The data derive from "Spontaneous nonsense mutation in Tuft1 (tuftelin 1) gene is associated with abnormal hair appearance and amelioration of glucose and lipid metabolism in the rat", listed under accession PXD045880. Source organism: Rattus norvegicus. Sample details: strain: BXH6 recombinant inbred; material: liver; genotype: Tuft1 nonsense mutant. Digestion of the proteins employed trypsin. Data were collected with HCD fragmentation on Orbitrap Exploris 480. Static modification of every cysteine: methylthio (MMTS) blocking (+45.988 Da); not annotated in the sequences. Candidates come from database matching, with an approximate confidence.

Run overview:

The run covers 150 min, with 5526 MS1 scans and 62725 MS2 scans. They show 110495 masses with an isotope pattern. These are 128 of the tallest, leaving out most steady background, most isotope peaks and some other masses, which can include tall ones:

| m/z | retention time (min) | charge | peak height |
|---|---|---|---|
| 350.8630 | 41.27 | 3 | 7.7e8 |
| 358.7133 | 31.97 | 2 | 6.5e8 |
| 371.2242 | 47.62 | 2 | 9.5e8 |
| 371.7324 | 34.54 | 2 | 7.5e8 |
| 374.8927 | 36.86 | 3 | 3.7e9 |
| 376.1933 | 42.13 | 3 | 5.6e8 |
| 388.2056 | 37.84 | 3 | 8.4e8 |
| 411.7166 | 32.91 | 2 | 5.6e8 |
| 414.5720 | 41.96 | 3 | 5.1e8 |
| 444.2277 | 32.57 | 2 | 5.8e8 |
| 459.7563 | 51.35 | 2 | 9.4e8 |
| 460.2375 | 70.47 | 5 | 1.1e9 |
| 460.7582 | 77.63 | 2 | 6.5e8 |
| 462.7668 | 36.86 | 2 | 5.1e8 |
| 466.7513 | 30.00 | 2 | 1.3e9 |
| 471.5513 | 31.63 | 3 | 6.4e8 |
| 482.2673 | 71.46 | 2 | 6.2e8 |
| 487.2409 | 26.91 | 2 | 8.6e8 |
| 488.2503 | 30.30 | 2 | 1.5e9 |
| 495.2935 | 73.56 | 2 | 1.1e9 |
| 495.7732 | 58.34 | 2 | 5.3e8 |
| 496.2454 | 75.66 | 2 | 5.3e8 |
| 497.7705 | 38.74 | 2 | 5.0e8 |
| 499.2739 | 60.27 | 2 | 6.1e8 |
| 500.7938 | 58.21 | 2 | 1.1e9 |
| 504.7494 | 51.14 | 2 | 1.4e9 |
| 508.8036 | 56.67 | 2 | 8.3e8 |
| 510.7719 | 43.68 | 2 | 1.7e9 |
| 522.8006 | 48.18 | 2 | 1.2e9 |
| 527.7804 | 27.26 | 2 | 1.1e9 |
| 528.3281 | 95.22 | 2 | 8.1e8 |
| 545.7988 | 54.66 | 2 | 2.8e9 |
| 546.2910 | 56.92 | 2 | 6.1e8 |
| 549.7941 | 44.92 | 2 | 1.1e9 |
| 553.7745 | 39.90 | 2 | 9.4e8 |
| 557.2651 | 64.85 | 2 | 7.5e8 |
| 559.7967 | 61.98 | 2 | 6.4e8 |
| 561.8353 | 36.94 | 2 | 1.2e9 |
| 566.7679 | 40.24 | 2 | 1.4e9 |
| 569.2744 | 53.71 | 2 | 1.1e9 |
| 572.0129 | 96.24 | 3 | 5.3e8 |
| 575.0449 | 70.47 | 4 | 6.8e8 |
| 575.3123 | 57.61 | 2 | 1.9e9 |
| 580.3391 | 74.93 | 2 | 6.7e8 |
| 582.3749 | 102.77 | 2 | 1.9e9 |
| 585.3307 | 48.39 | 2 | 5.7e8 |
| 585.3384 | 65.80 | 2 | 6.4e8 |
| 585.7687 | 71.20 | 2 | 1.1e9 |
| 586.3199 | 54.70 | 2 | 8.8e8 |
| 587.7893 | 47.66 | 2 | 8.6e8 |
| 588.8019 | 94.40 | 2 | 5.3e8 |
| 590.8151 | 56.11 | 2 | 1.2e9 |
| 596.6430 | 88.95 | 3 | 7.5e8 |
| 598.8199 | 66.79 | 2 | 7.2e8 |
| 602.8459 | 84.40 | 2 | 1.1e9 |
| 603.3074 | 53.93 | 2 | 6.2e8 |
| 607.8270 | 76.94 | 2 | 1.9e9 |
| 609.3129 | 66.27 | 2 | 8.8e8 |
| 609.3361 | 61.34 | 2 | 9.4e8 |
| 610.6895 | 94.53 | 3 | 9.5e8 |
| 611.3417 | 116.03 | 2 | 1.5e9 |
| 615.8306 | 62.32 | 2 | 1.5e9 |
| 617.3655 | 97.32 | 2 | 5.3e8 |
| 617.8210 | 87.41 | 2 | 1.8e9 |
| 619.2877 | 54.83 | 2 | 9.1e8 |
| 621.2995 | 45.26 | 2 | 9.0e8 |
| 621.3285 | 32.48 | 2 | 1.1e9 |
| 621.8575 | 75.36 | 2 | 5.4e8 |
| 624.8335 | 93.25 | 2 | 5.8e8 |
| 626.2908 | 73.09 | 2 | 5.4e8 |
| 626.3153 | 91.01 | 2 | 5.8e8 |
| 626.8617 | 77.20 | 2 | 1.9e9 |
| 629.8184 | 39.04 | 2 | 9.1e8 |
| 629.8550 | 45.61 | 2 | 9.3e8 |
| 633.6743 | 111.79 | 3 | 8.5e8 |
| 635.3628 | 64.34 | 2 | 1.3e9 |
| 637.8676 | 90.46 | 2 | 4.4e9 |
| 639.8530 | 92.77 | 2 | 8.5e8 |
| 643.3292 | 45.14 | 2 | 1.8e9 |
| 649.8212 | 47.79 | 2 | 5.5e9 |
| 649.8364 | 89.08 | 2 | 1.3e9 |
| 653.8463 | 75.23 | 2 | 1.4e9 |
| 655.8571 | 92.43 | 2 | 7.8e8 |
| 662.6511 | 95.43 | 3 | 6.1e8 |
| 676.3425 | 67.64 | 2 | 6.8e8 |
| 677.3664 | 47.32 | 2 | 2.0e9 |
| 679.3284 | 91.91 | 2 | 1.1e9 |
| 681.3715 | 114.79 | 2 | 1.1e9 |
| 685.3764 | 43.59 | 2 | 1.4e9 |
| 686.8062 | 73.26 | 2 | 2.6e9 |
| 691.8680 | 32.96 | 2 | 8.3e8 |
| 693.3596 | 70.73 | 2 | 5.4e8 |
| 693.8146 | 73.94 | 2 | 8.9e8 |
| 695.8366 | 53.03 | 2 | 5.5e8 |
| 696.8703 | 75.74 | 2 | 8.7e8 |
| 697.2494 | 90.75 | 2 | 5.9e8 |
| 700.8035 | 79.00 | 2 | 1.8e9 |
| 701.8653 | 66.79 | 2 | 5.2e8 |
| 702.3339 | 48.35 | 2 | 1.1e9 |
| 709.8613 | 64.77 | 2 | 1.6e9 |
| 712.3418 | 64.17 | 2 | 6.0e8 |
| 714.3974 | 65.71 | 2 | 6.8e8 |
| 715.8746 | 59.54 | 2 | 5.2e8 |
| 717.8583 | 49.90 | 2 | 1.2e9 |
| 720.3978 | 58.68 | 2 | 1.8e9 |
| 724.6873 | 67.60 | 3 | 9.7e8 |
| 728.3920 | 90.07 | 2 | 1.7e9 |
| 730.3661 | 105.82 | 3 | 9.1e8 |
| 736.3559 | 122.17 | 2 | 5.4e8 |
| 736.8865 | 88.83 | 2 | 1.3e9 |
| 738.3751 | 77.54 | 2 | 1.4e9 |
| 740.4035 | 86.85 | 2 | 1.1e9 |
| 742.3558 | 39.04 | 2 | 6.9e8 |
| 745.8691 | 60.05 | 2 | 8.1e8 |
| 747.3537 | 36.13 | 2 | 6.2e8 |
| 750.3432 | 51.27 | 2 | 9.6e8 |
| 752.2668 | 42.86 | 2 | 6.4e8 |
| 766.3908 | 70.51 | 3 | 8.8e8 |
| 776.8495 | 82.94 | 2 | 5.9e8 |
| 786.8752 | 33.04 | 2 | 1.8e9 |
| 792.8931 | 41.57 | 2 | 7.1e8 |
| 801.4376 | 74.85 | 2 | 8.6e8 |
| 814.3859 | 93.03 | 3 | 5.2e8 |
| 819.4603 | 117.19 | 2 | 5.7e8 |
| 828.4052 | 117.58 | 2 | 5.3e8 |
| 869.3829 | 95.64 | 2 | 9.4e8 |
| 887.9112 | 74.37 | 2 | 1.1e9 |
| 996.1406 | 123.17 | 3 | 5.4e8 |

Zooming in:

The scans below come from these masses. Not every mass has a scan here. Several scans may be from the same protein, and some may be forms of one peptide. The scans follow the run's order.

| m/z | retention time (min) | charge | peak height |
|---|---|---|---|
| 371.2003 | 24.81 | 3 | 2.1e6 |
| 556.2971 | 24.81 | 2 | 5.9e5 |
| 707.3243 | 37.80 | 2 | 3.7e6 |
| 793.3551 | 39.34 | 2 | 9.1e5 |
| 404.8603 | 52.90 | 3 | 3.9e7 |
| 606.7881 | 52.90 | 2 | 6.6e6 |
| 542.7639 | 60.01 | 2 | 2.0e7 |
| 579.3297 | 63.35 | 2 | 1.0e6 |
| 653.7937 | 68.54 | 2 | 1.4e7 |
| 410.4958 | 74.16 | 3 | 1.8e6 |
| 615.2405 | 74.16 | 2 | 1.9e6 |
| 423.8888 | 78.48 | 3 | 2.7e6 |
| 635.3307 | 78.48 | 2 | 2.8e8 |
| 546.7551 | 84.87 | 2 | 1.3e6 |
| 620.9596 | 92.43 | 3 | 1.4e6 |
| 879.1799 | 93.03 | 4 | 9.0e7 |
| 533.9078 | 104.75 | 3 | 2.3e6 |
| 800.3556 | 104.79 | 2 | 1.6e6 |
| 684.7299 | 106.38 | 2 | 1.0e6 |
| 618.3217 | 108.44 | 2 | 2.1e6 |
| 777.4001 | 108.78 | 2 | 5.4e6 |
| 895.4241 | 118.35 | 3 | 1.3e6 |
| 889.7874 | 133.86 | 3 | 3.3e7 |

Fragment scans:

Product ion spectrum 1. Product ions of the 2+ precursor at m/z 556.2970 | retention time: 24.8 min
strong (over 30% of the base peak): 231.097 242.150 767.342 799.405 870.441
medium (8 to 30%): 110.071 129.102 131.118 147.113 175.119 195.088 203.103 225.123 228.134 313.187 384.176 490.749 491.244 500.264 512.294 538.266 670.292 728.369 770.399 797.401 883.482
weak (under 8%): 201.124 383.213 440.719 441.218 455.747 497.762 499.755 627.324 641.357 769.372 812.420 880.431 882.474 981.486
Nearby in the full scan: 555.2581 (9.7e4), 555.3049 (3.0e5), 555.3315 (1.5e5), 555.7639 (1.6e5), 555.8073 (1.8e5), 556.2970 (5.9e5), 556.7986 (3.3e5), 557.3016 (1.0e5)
Matched peaks:
175.119 y1
512.294 y4
627.324 y5
728.369 y6
799.405 y7
870.441 y8
499.755 y9 2+
242.150 b2
313.187 b3
490.749 y9-H2O 2+
491.244 y9-NH3 2+
225.123 b2-NH3
201.124 int. SI
110.071 imm. H
Proposed peptides:
1. LQAATDSIHR: 99%
From: Biogenesis of lysosome-related organelles complex 1 subunit 5 (Bloc1s5, B2GV52)

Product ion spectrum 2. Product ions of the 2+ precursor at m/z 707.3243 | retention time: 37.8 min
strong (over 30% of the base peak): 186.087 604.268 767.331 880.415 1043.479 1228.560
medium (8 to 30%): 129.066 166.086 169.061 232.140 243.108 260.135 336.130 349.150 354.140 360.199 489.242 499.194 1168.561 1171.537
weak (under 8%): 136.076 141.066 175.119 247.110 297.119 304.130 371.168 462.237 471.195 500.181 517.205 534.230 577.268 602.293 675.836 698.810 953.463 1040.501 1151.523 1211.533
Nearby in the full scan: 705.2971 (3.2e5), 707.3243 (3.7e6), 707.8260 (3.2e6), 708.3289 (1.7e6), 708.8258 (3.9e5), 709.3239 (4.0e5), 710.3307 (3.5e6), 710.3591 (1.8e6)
Matched peaks:
175.119 y1
232.140 y2
360.199 y3
489.242 y4
604.268 y5
767.331 y6
880.415 y7
1043.479 y8
1171.537 y9
1228.560 y10
186.087 b2
243.108 b3
371.168 b4
534.230 b5
577.268 y9-H2O 2+
1211.533 y10-NH3
169.061 b2-NH3
354.140 b4-NH3
517.205 b5-NH3
698.810 prec-NH3 2+
349.150 int. GQY
462.237 int. GQYL
136.076 imm. Y
Proposed peptides:
1. GQGQYLYDEQGR: 99%
From: 5-phosphohydroxy-L-lysine phospho-lyase (Phykpl, A0A8J8XD81)

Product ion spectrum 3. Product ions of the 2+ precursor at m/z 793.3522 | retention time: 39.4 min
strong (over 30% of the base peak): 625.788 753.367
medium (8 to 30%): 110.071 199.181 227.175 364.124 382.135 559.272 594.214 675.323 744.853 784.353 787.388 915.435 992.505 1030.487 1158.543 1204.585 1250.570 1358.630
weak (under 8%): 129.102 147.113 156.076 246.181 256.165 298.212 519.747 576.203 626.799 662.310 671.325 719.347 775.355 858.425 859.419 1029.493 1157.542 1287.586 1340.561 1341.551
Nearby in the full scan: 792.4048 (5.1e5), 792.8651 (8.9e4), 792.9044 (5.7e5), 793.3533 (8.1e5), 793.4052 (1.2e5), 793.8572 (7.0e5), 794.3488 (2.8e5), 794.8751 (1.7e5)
Matched peaks:
147.113 y1
246.181 y2
992.505 y10
1204.585 y12
671.325 y13 2+
382.135 b3
594.214 b5
129.102 y1-H2O
364.124 b3-H2O
576.203 b5-H2O
784.353 prec-H2O 2+
110.071 imm. H
Proposed peptides:
1. EDHPDPAGAYASEVK: 90%
From: 5-phosphohydroxy-L-lysine phospho-lyase (Phykpl, A0A8J8XD81)

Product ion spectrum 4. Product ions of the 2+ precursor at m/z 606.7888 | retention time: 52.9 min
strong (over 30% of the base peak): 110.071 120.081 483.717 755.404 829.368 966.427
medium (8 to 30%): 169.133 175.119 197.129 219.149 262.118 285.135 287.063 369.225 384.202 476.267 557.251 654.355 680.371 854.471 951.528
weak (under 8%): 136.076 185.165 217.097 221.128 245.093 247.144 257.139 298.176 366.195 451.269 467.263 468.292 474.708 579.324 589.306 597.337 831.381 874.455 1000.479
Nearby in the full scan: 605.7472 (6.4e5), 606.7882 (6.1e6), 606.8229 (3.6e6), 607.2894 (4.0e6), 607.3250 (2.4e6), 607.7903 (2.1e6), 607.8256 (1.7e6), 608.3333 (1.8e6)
Matched peaks:
175.119 y1
451.269 y3
579.324 y4
680.371 y5
829.368 y6
966.427 y7
483.717 y7 2+
557.251 y8 2+
247.144 b2
384.202 b3
474.708 y7-H2O 2+
366.195 b3-H2O
219.149 a2
257.139 int. FH-CO
285.135 int. FH
287.063 int. HC
110.071 imm. H
120.081 imm. F
136.076 imm. Y
Proposed peptides:
1. VFHCTQYIR: 99%
From: Phenylalanine-4-hydroxylase (Pah, P04176)
Likely interfering peptide: FNPVTGEVPPR, 2+, precursor 606.82. Ions: b2 262.118, y3 369.225, y4 468.292, y5 597.337, y6 654.355, y7 755.404, y8 854.471, y9 951.528

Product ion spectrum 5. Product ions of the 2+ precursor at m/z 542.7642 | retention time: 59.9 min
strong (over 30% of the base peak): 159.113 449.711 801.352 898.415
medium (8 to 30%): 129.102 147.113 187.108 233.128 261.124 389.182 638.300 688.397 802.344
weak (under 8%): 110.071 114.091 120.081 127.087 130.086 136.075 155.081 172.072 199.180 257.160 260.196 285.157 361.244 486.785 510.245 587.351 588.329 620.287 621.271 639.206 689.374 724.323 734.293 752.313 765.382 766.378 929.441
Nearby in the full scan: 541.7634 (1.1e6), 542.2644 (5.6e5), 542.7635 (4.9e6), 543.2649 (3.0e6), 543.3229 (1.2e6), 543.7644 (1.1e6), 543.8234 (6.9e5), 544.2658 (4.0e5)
Matched peaks:
147.113 y1
260.196 y2
361.244 y3
510.245 y4
638.300 y5
898.415 y7
449.711 y7 2+
187.108 b2
129.102 y1-H2O
130.086 y1-NH3
620.287 y5-H2O
621.271 y5-NH3
159.113 a2
233.128 int. PY-CO
261.124 int. PY
389.182 int. PYQ
752.313 int. PYQCTL
136.075 imm. Y
Proposed peptides:
1. SVPYQCTLK: 99%
From: Sarcosine dehydrogenase, mitochondrial (Sardh, Q64380)

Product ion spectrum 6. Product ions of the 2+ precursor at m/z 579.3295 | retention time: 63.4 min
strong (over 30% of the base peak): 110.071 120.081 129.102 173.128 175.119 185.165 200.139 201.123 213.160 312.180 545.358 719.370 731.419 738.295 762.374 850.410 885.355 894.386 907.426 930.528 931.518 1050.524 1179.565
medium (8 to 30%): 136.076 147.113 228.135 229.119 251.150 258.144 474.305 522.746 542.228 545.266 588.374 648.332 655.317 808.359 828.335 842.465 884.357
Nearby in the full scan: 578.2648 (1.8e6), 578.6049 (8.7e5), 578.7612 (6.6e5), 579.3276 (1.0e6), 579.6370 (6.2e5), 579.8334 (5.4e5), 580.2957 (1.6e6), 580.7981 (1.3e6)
Matched peaks:
147.113 y1
588.374 y6
930.528 y9
228.135 b2
129.102 y1-H2O
200.139 a2
Proposed peptides:
1. NIDQVVTAGLK: 90%
From: Glutathione hydrolase 1 proenzyme (Ggt1, P07314)

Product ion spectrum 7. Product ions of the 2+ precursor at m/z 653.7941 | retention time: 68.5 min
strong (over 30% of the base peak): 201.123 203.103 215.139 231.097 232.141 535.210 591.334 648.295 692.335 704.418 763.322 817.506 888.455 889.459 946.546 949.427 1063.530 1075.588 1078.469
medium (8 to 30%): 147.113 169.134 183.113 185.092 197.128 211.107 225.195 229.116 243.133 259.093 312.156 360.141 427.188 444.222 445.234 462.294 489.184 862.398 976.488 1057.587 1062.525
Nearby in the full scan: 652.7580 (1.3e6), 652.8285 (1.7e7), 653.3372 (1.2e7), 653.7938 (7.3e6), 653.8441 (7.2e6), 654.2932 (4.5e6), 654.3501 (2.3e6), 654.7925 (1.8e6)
Matched peaks:
535.210 y4
648.295 y5
763.322 y6
862.398 y7
949.427 y8
1078.469 y9
229.116 b2
211.107 b2-H2O
427.188 b4-H2O
201.123 a2
Proposed peptides:
1. EVESVDLPNCR: 99%
From: Serum paraoxonase/arylesterase 2 (Pon2, Q6AXM8)
Likely interfering peptide: ELSSPVTFPDGR, 2+, precursor 652.83. Ions: y2 232.141, b2 243.133, y4 444.222, y6 692.335, y8 888.455, y10 1062.525

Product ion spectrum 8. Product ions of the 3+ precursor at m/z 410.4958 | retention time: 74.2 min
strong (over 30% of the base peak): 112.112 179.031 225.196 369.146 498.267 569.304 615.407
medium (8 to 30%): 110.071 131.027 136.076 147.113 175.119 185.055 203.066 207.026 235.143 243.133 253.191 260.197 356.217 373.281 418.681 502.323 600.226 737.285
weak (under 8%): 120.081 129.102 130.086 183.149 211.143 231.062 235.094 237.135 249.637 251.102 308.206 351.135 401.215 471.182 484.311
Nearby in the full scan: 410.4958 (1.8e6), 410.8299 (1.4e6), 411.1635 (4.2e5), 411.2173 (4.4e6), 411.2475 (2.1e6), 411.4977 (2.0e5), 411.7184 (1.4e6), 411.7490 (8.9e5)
Matched peaks:
175.119 y1
471.182 y3
600.226 y4
737.285 y5
369.146 y5 2+
418.681 y6 2+
231.062 b2
203.066 a2
110.071 imm. H
120.081 imm. F
136.076 imm. Y
Proposed peptides:
1. DDYVHEFCR: 99%
From: NEDD8-activating enzyme E1 regulatory subunit (rCG_39117, A6JXV3)

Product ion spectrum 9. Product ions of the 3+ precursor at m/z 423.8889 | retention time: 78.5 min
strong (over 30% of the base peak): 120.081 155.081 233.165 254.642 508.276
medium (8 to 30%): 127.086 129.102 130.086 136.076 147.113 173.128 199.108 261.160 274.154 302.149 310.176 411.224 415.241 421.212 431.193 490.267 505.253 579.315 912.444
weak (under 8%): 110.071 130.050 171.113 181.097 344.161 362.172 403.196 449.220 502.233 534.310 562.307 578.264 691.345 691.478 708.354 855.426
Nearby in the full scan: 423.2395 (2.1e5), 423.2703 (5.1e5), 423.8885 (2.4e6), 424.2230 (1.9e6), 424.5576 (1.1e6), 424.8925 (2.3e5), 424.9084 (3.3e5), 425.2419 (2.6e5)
Matched peaks:
147.113 y1
310.176 y2
411.224 y3
508.276 y4
254.642 y4 2+
579.315 y5
708.354 y6
855.426 y7
912.444 y8
505.253 y9 2+
261.160 b2
562.307 b5
691.345 b6
129.102 y1-H2O
130.086 y1-NH3
490.267 y4-H2O
233.165 a2
534.310 a5
127.086 int. PG-CO
155.081 int. PG
171.113 int. PT-CO
181.097 int. PT-H2O
199.108 int. PT
302.149 int. PGF
344.161 int. PTY-H2O
362.172 int. PTY
431.193 int. PGFE
502.233 int. PGFEA
120.081 imm. F
136.076 imm. Y
Proposed peptides:
1. FLPGFEAPTYK: 99%
From: 4-hydroxyphenylpyruvate dioxygenase (Hpd, P32755)

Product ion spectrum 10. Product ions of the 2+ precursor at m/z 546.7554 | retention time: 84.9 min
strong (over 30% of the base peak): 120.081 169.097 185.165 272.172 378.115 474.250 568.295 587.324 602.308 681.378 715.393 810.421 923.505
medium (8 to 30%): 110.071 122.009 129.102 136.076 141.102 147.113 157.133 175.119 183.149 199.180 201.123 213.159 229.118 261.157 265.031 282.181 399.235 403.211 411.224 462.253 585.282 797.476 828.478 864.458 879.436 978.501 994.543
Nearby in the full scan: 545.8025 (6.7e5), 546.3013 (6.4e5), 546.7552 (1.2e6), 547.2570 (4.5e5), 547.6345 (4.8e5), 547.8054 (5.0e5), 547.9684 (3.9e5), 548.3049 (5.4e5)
Matched peaks:
175.119 y1
272.172 y2
403.211 y3
474.250 y4
602.308 y5
715.393 y6
828.478 y7
265.031 b2
378.115 b3
229.118 y4-NH3 2+
585.282 y5-NH3
122.009 a1
Proposed peptides:
1. CDLLQAMPR: 99%
From: Divergent protein kinase domain 2A (Dipk2a, A0A0G2K1M5)

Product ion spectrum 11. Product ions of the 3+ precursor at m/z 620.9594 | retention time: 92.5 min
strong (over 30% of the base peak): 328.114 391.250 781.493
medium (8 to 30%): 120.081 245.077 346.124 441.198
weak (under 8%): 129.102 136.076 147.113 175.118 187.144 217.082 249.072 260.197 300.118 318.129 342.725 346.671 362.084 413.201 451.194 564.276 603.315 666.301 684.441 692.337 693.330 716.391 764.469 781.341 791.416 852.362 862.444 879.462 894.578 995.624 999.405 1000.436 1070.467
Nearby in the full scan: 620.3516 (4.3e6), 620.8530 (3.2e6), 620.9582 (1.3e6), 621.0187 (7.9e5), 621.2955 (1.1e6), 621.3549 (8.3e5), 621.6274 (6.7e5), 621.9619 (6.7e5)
Matched peaks:
147.113 y1
260.197 y2
666.301 y6
852.362 y8
1070.467 y10
451.194 b4
564.276 b5
692.337 b6
346.671 b6 2+
791.416 b7
862.444 b8
129.102 y1-H2O
120.081 imm. F
Proposed peptides:
1. HSPELQVAFADCAADIK: 90%
From: Small ribosomal subunit protein mS39 (Ptcd3, A0A8I6ANU2)

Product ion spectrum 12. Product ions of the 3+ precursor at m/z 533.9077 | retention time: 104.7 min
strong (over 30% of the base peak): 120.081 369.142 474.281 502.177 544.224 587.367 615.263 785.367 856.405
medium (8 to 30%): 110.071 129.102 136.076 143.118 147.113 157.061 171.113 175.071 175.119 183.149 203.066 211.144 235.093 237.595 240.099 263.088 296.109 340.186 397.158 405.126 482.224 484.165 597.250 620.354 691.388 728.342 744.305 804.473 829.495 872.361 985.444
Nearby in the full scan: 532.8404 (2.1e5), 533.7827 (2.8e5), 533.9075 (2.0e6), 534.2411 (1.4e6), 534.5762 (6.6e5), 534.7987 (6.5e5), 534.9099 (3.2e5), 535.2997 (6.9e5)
Matched peaks:
147.113 y1
296.109 y2
397.158 y3
544.224 y4
728.342 y6
785.367 y7
856.405 y8
203.066 b2
405.126 b4
502.177 b5
615.263 b6
744.305 b7
872.361 b9
985.444 b10
129.102 y1-H2O
484.165 b5-H2O
597.250 b6-H2O
175.071 a2
143.118 int. GL-CO
171.113 int. GL
183.149 int. PL-CO
211.144 int. PL
340.186 int. PLE
120.081 imm. F
Proposed peptides:
1. SDDSPLEAGLAFTCK: 99%
From: Sarcosine dehydrogenase, mitochondrial (Sardh, Q64380)

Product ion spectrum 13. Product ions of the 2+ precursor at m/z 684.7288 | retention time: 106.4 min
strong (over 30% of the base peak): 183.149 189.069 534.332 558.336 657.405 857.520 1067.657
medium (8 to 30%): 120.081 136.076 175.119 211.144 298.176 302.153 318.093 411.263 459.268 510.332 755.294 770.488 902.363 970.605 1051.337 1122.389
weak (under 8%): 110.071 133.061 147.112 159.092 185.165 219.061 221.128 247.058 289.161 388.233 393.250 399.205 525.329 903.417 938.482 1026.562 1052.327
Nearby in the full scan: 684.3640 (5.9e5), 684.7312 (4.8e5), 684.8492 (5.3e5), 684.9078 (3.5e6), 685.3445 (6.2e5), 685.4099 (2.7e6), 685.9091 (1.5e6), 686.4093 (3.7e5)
Matched peaks:
175.119 y1
755.294 y6
902.363 y7
1122.389 y9
247.058 b2
318.093 b3
219.061 a2
120.081 imm. F
159.092 imm. W
Proposed peptides:
1. CPACFGTSWCR: 90%
From: Divergent protein kinase domain 2A (Dipk2a, A0A0G2K1M5)
Likely interfering peptide: MGLPISLVVAVNR, 2+, precursor 684.91. Ions: b2 189.069, y2 289.161, b3 302.153, b4 399.205, y4 459.268, y5 558.336, y6 657.405, y7 770.488, y8 857.520, y9 970.605, y10 1067.657

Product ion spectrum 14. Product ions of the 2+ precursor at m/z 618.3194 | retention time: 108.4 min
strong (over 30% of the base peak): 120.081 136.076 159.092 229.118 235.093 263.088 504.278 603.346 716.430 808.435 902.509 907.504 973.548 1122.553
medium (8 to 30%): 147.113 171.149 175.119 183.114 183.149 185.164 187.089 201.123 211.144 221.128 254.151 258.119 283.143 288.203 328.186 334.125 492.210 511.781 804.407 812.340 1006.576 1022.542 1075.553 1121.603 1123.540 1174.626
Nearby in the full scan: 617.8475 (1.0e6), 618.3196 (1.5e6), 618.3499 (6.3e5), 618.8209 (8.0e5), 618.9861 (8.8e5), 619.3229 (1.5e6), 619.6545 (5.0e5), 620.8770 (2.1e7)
Matched peaks:
175.119 y1
288.203 y2
504.278 y4
603.346 y5
716.430 y6
902.509 y7
973.548 y8
1122.553 y9
263.088 b2
334.125 b3
235.093 a2
159.092 imm. W
Proposed peptides:
1. LCAWLVSELR: 99%
From: Protein FAM98A (Fam98a, Q5FWT1)
Likely interfering peptide: IDVVGFSALWK, 2+, precursor 617.85. Ions: y1 147.113, b2 229.118, b3 328.186, y7 808.435, y8 907.504, y9 1006.576, y10 1121.603

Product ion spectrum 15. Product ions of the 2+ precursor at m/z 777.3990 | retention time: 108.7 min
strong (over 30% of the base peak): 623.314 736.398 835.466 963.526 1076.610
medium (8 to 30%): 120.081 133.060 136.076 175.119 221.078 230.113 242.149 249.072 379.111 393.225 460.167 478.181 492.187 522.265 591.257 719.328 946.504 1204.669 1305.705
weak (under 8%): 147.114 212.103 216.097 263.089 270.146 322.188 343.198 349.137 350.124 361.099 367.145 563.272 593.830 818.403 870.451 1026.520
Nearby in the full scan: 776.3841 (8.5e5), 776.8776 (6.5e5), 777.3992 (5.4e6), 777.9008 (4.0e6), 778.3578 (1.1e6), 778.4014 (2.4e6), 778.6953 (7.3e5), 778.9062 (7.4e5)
Matched peaks:
175.119 y1
322.188 y2
393.225 y3
522.265 y4
623.314 y5
736.398 y6
835.466 y7
963.526 y8
1076.610 y9
1204.669 y10
1305.705 y11
249.072 b2
350.124 b3
478.181 b4
591.257 b5
719.328 b6
946.504 y8-NH3
593.830 y10-H2O 2+
460.167 b4-H2O
221.078 a2
563.272 a5
212.103 int. TQ-H2O
230.113 int. TQ
242.149 int. QL
343.198 int. TQL
361.099 int. CTQ-H2O
379.111 int. CTQ
120.081 imm. F
Proposed peptides:
1. VCTQLQVLTEAFR: 99%
From: Peflin (Pef1, Q641Z8)

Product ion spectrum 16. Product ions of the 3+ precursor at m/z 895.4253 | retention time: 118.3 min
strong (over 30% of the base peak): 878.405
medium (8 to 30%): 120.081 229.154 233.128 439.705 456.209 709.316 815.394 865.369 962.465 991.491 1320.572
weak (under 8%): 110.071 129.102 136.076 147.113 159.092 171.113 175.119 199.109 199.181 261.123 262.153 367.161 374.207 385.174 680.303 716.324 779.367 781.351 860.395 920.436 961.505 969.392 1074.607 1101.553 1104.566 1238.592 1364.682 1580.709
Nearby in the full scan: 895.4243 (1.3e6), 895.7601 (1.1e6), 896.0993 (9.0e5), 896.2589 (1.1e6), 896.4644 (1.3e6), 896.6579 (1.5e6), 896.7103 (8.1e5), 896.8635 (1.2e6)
Matched peaks:
175.119 y1
262.153 y2
680.303 y6
781.351 y7
878.405 y8
439.705 y8 2+
991.491 y9
1104.566 y10
1364.682 y12
385.174 b4
456.209 b5
716.324 b7
815.394 b8
962.465 b9
1320.572 b12
860.395 y8-H2O
367.161 b4-H2O
171.113 int. PT-CO
199.109 int. PT
233.128 int. PY-CO
261.123 int. PY
374.207 int. PYL
120.081 imm. F
136.076 imm. Y
Proposed peptides:
1. DPTAAPYVFQDDPYLIPTSAMESR: 99%
From: Small ribosomal subunit protein mS39 (Ptcd3, A0A8I6ANU2)

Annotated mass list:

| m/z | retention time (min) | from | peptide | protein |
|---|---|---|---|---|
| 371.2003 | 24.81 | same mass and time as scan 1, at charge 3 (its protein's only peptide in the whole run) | LQAATDSIHR | Bloc1s5 (rests on one peptide) |
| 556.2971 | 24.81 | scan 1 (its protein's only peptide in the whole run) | LQAATDSIHR | Bloc1s5 (rests on one peptide) |
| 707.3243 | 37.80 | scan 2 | GQGQYLYDEQGR | Phykpl |
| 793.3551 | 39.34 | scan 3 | EDHPDPAGAYASEVK | Phykpl |
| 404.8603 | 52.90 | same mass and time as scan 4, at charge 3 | VFHCTQYIR | Pah |
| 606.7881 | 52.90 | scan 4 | VFHCTQYIR | Pah |
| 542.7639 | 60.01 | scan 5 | SVPYQCTLK | Sardh |
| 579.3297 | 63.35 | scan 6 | NIDQVVTAGLK | Ggt1 |
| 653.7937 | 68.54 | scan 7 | EVESVDLPNCR | Pon2 |
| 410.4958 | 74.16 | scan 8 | DDYVHEFCR | NEDD8-activating enzyme E1 regulatory subunit (A6JXV3) |
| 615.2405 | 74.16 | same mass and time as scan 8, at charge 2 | DDYVHEFCR | NEDD8-activating enzyme E1 regulatory subunit (A6JXV3) |
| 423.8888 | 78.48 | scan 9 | FLPGFEAPTYK | Hpd |
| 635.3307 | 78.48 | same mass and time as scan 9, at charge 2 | FLPGFEAPTYK | Hpd |
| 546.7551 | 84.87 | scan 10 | CDLLQAMPR | Dipk2a |
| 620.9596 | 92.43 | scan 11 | HSPELQVAFADCAADIK | Ptcd3 |
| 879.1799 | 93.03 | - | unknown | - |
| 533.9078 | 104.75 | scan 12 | SDDSPLEAGLAFTCK | Sardh |
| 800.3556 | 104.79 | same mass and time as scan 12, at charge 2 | SDDSPLEAGLAFTCK | Sardh |
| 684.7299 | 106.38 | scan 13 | CPACFGTSWCR | Dipk2a |
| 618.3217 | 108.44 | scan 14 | LCAWLVSELR | Fam98a |
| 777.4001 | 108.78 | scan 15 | VCTQLQVLTEAFR | Pef1 |
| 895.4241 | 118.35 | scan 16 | DPTAAPYVFQDDPYLIPTSAMESR | Ptcd3 |
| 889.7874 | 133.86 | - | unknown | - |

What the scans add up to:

- Scans 2 and 3: 2 peptides of 5-phosphohydroxy-L-lysine phospho-lyase (Phykpl, A0A8J8XD81). These scans cover residues 37-48 and 180-194 of its 481 residues.
- Scans 5 and 12: 2 peptides of Sarcosine dehydrogenase, mitochondrial (Sardh, Q64380). These scans cover residues 39-47 and 787-801 of its 919 residues.
- Scans 10 and 13: 2 peptides of Divergent protein kinase domain 2A (Dipk2a, A0A0G2K1M5). These scans cover residues 55-65 and 135-143 of its 430 residues.
- Scans 11 and 16: 2 peptides of Small ribosomal subunit protein mS39 (Ptcd3, A0A8I6ANU2). These scans cover residues 106-129 and 563-579 of its 747 residues.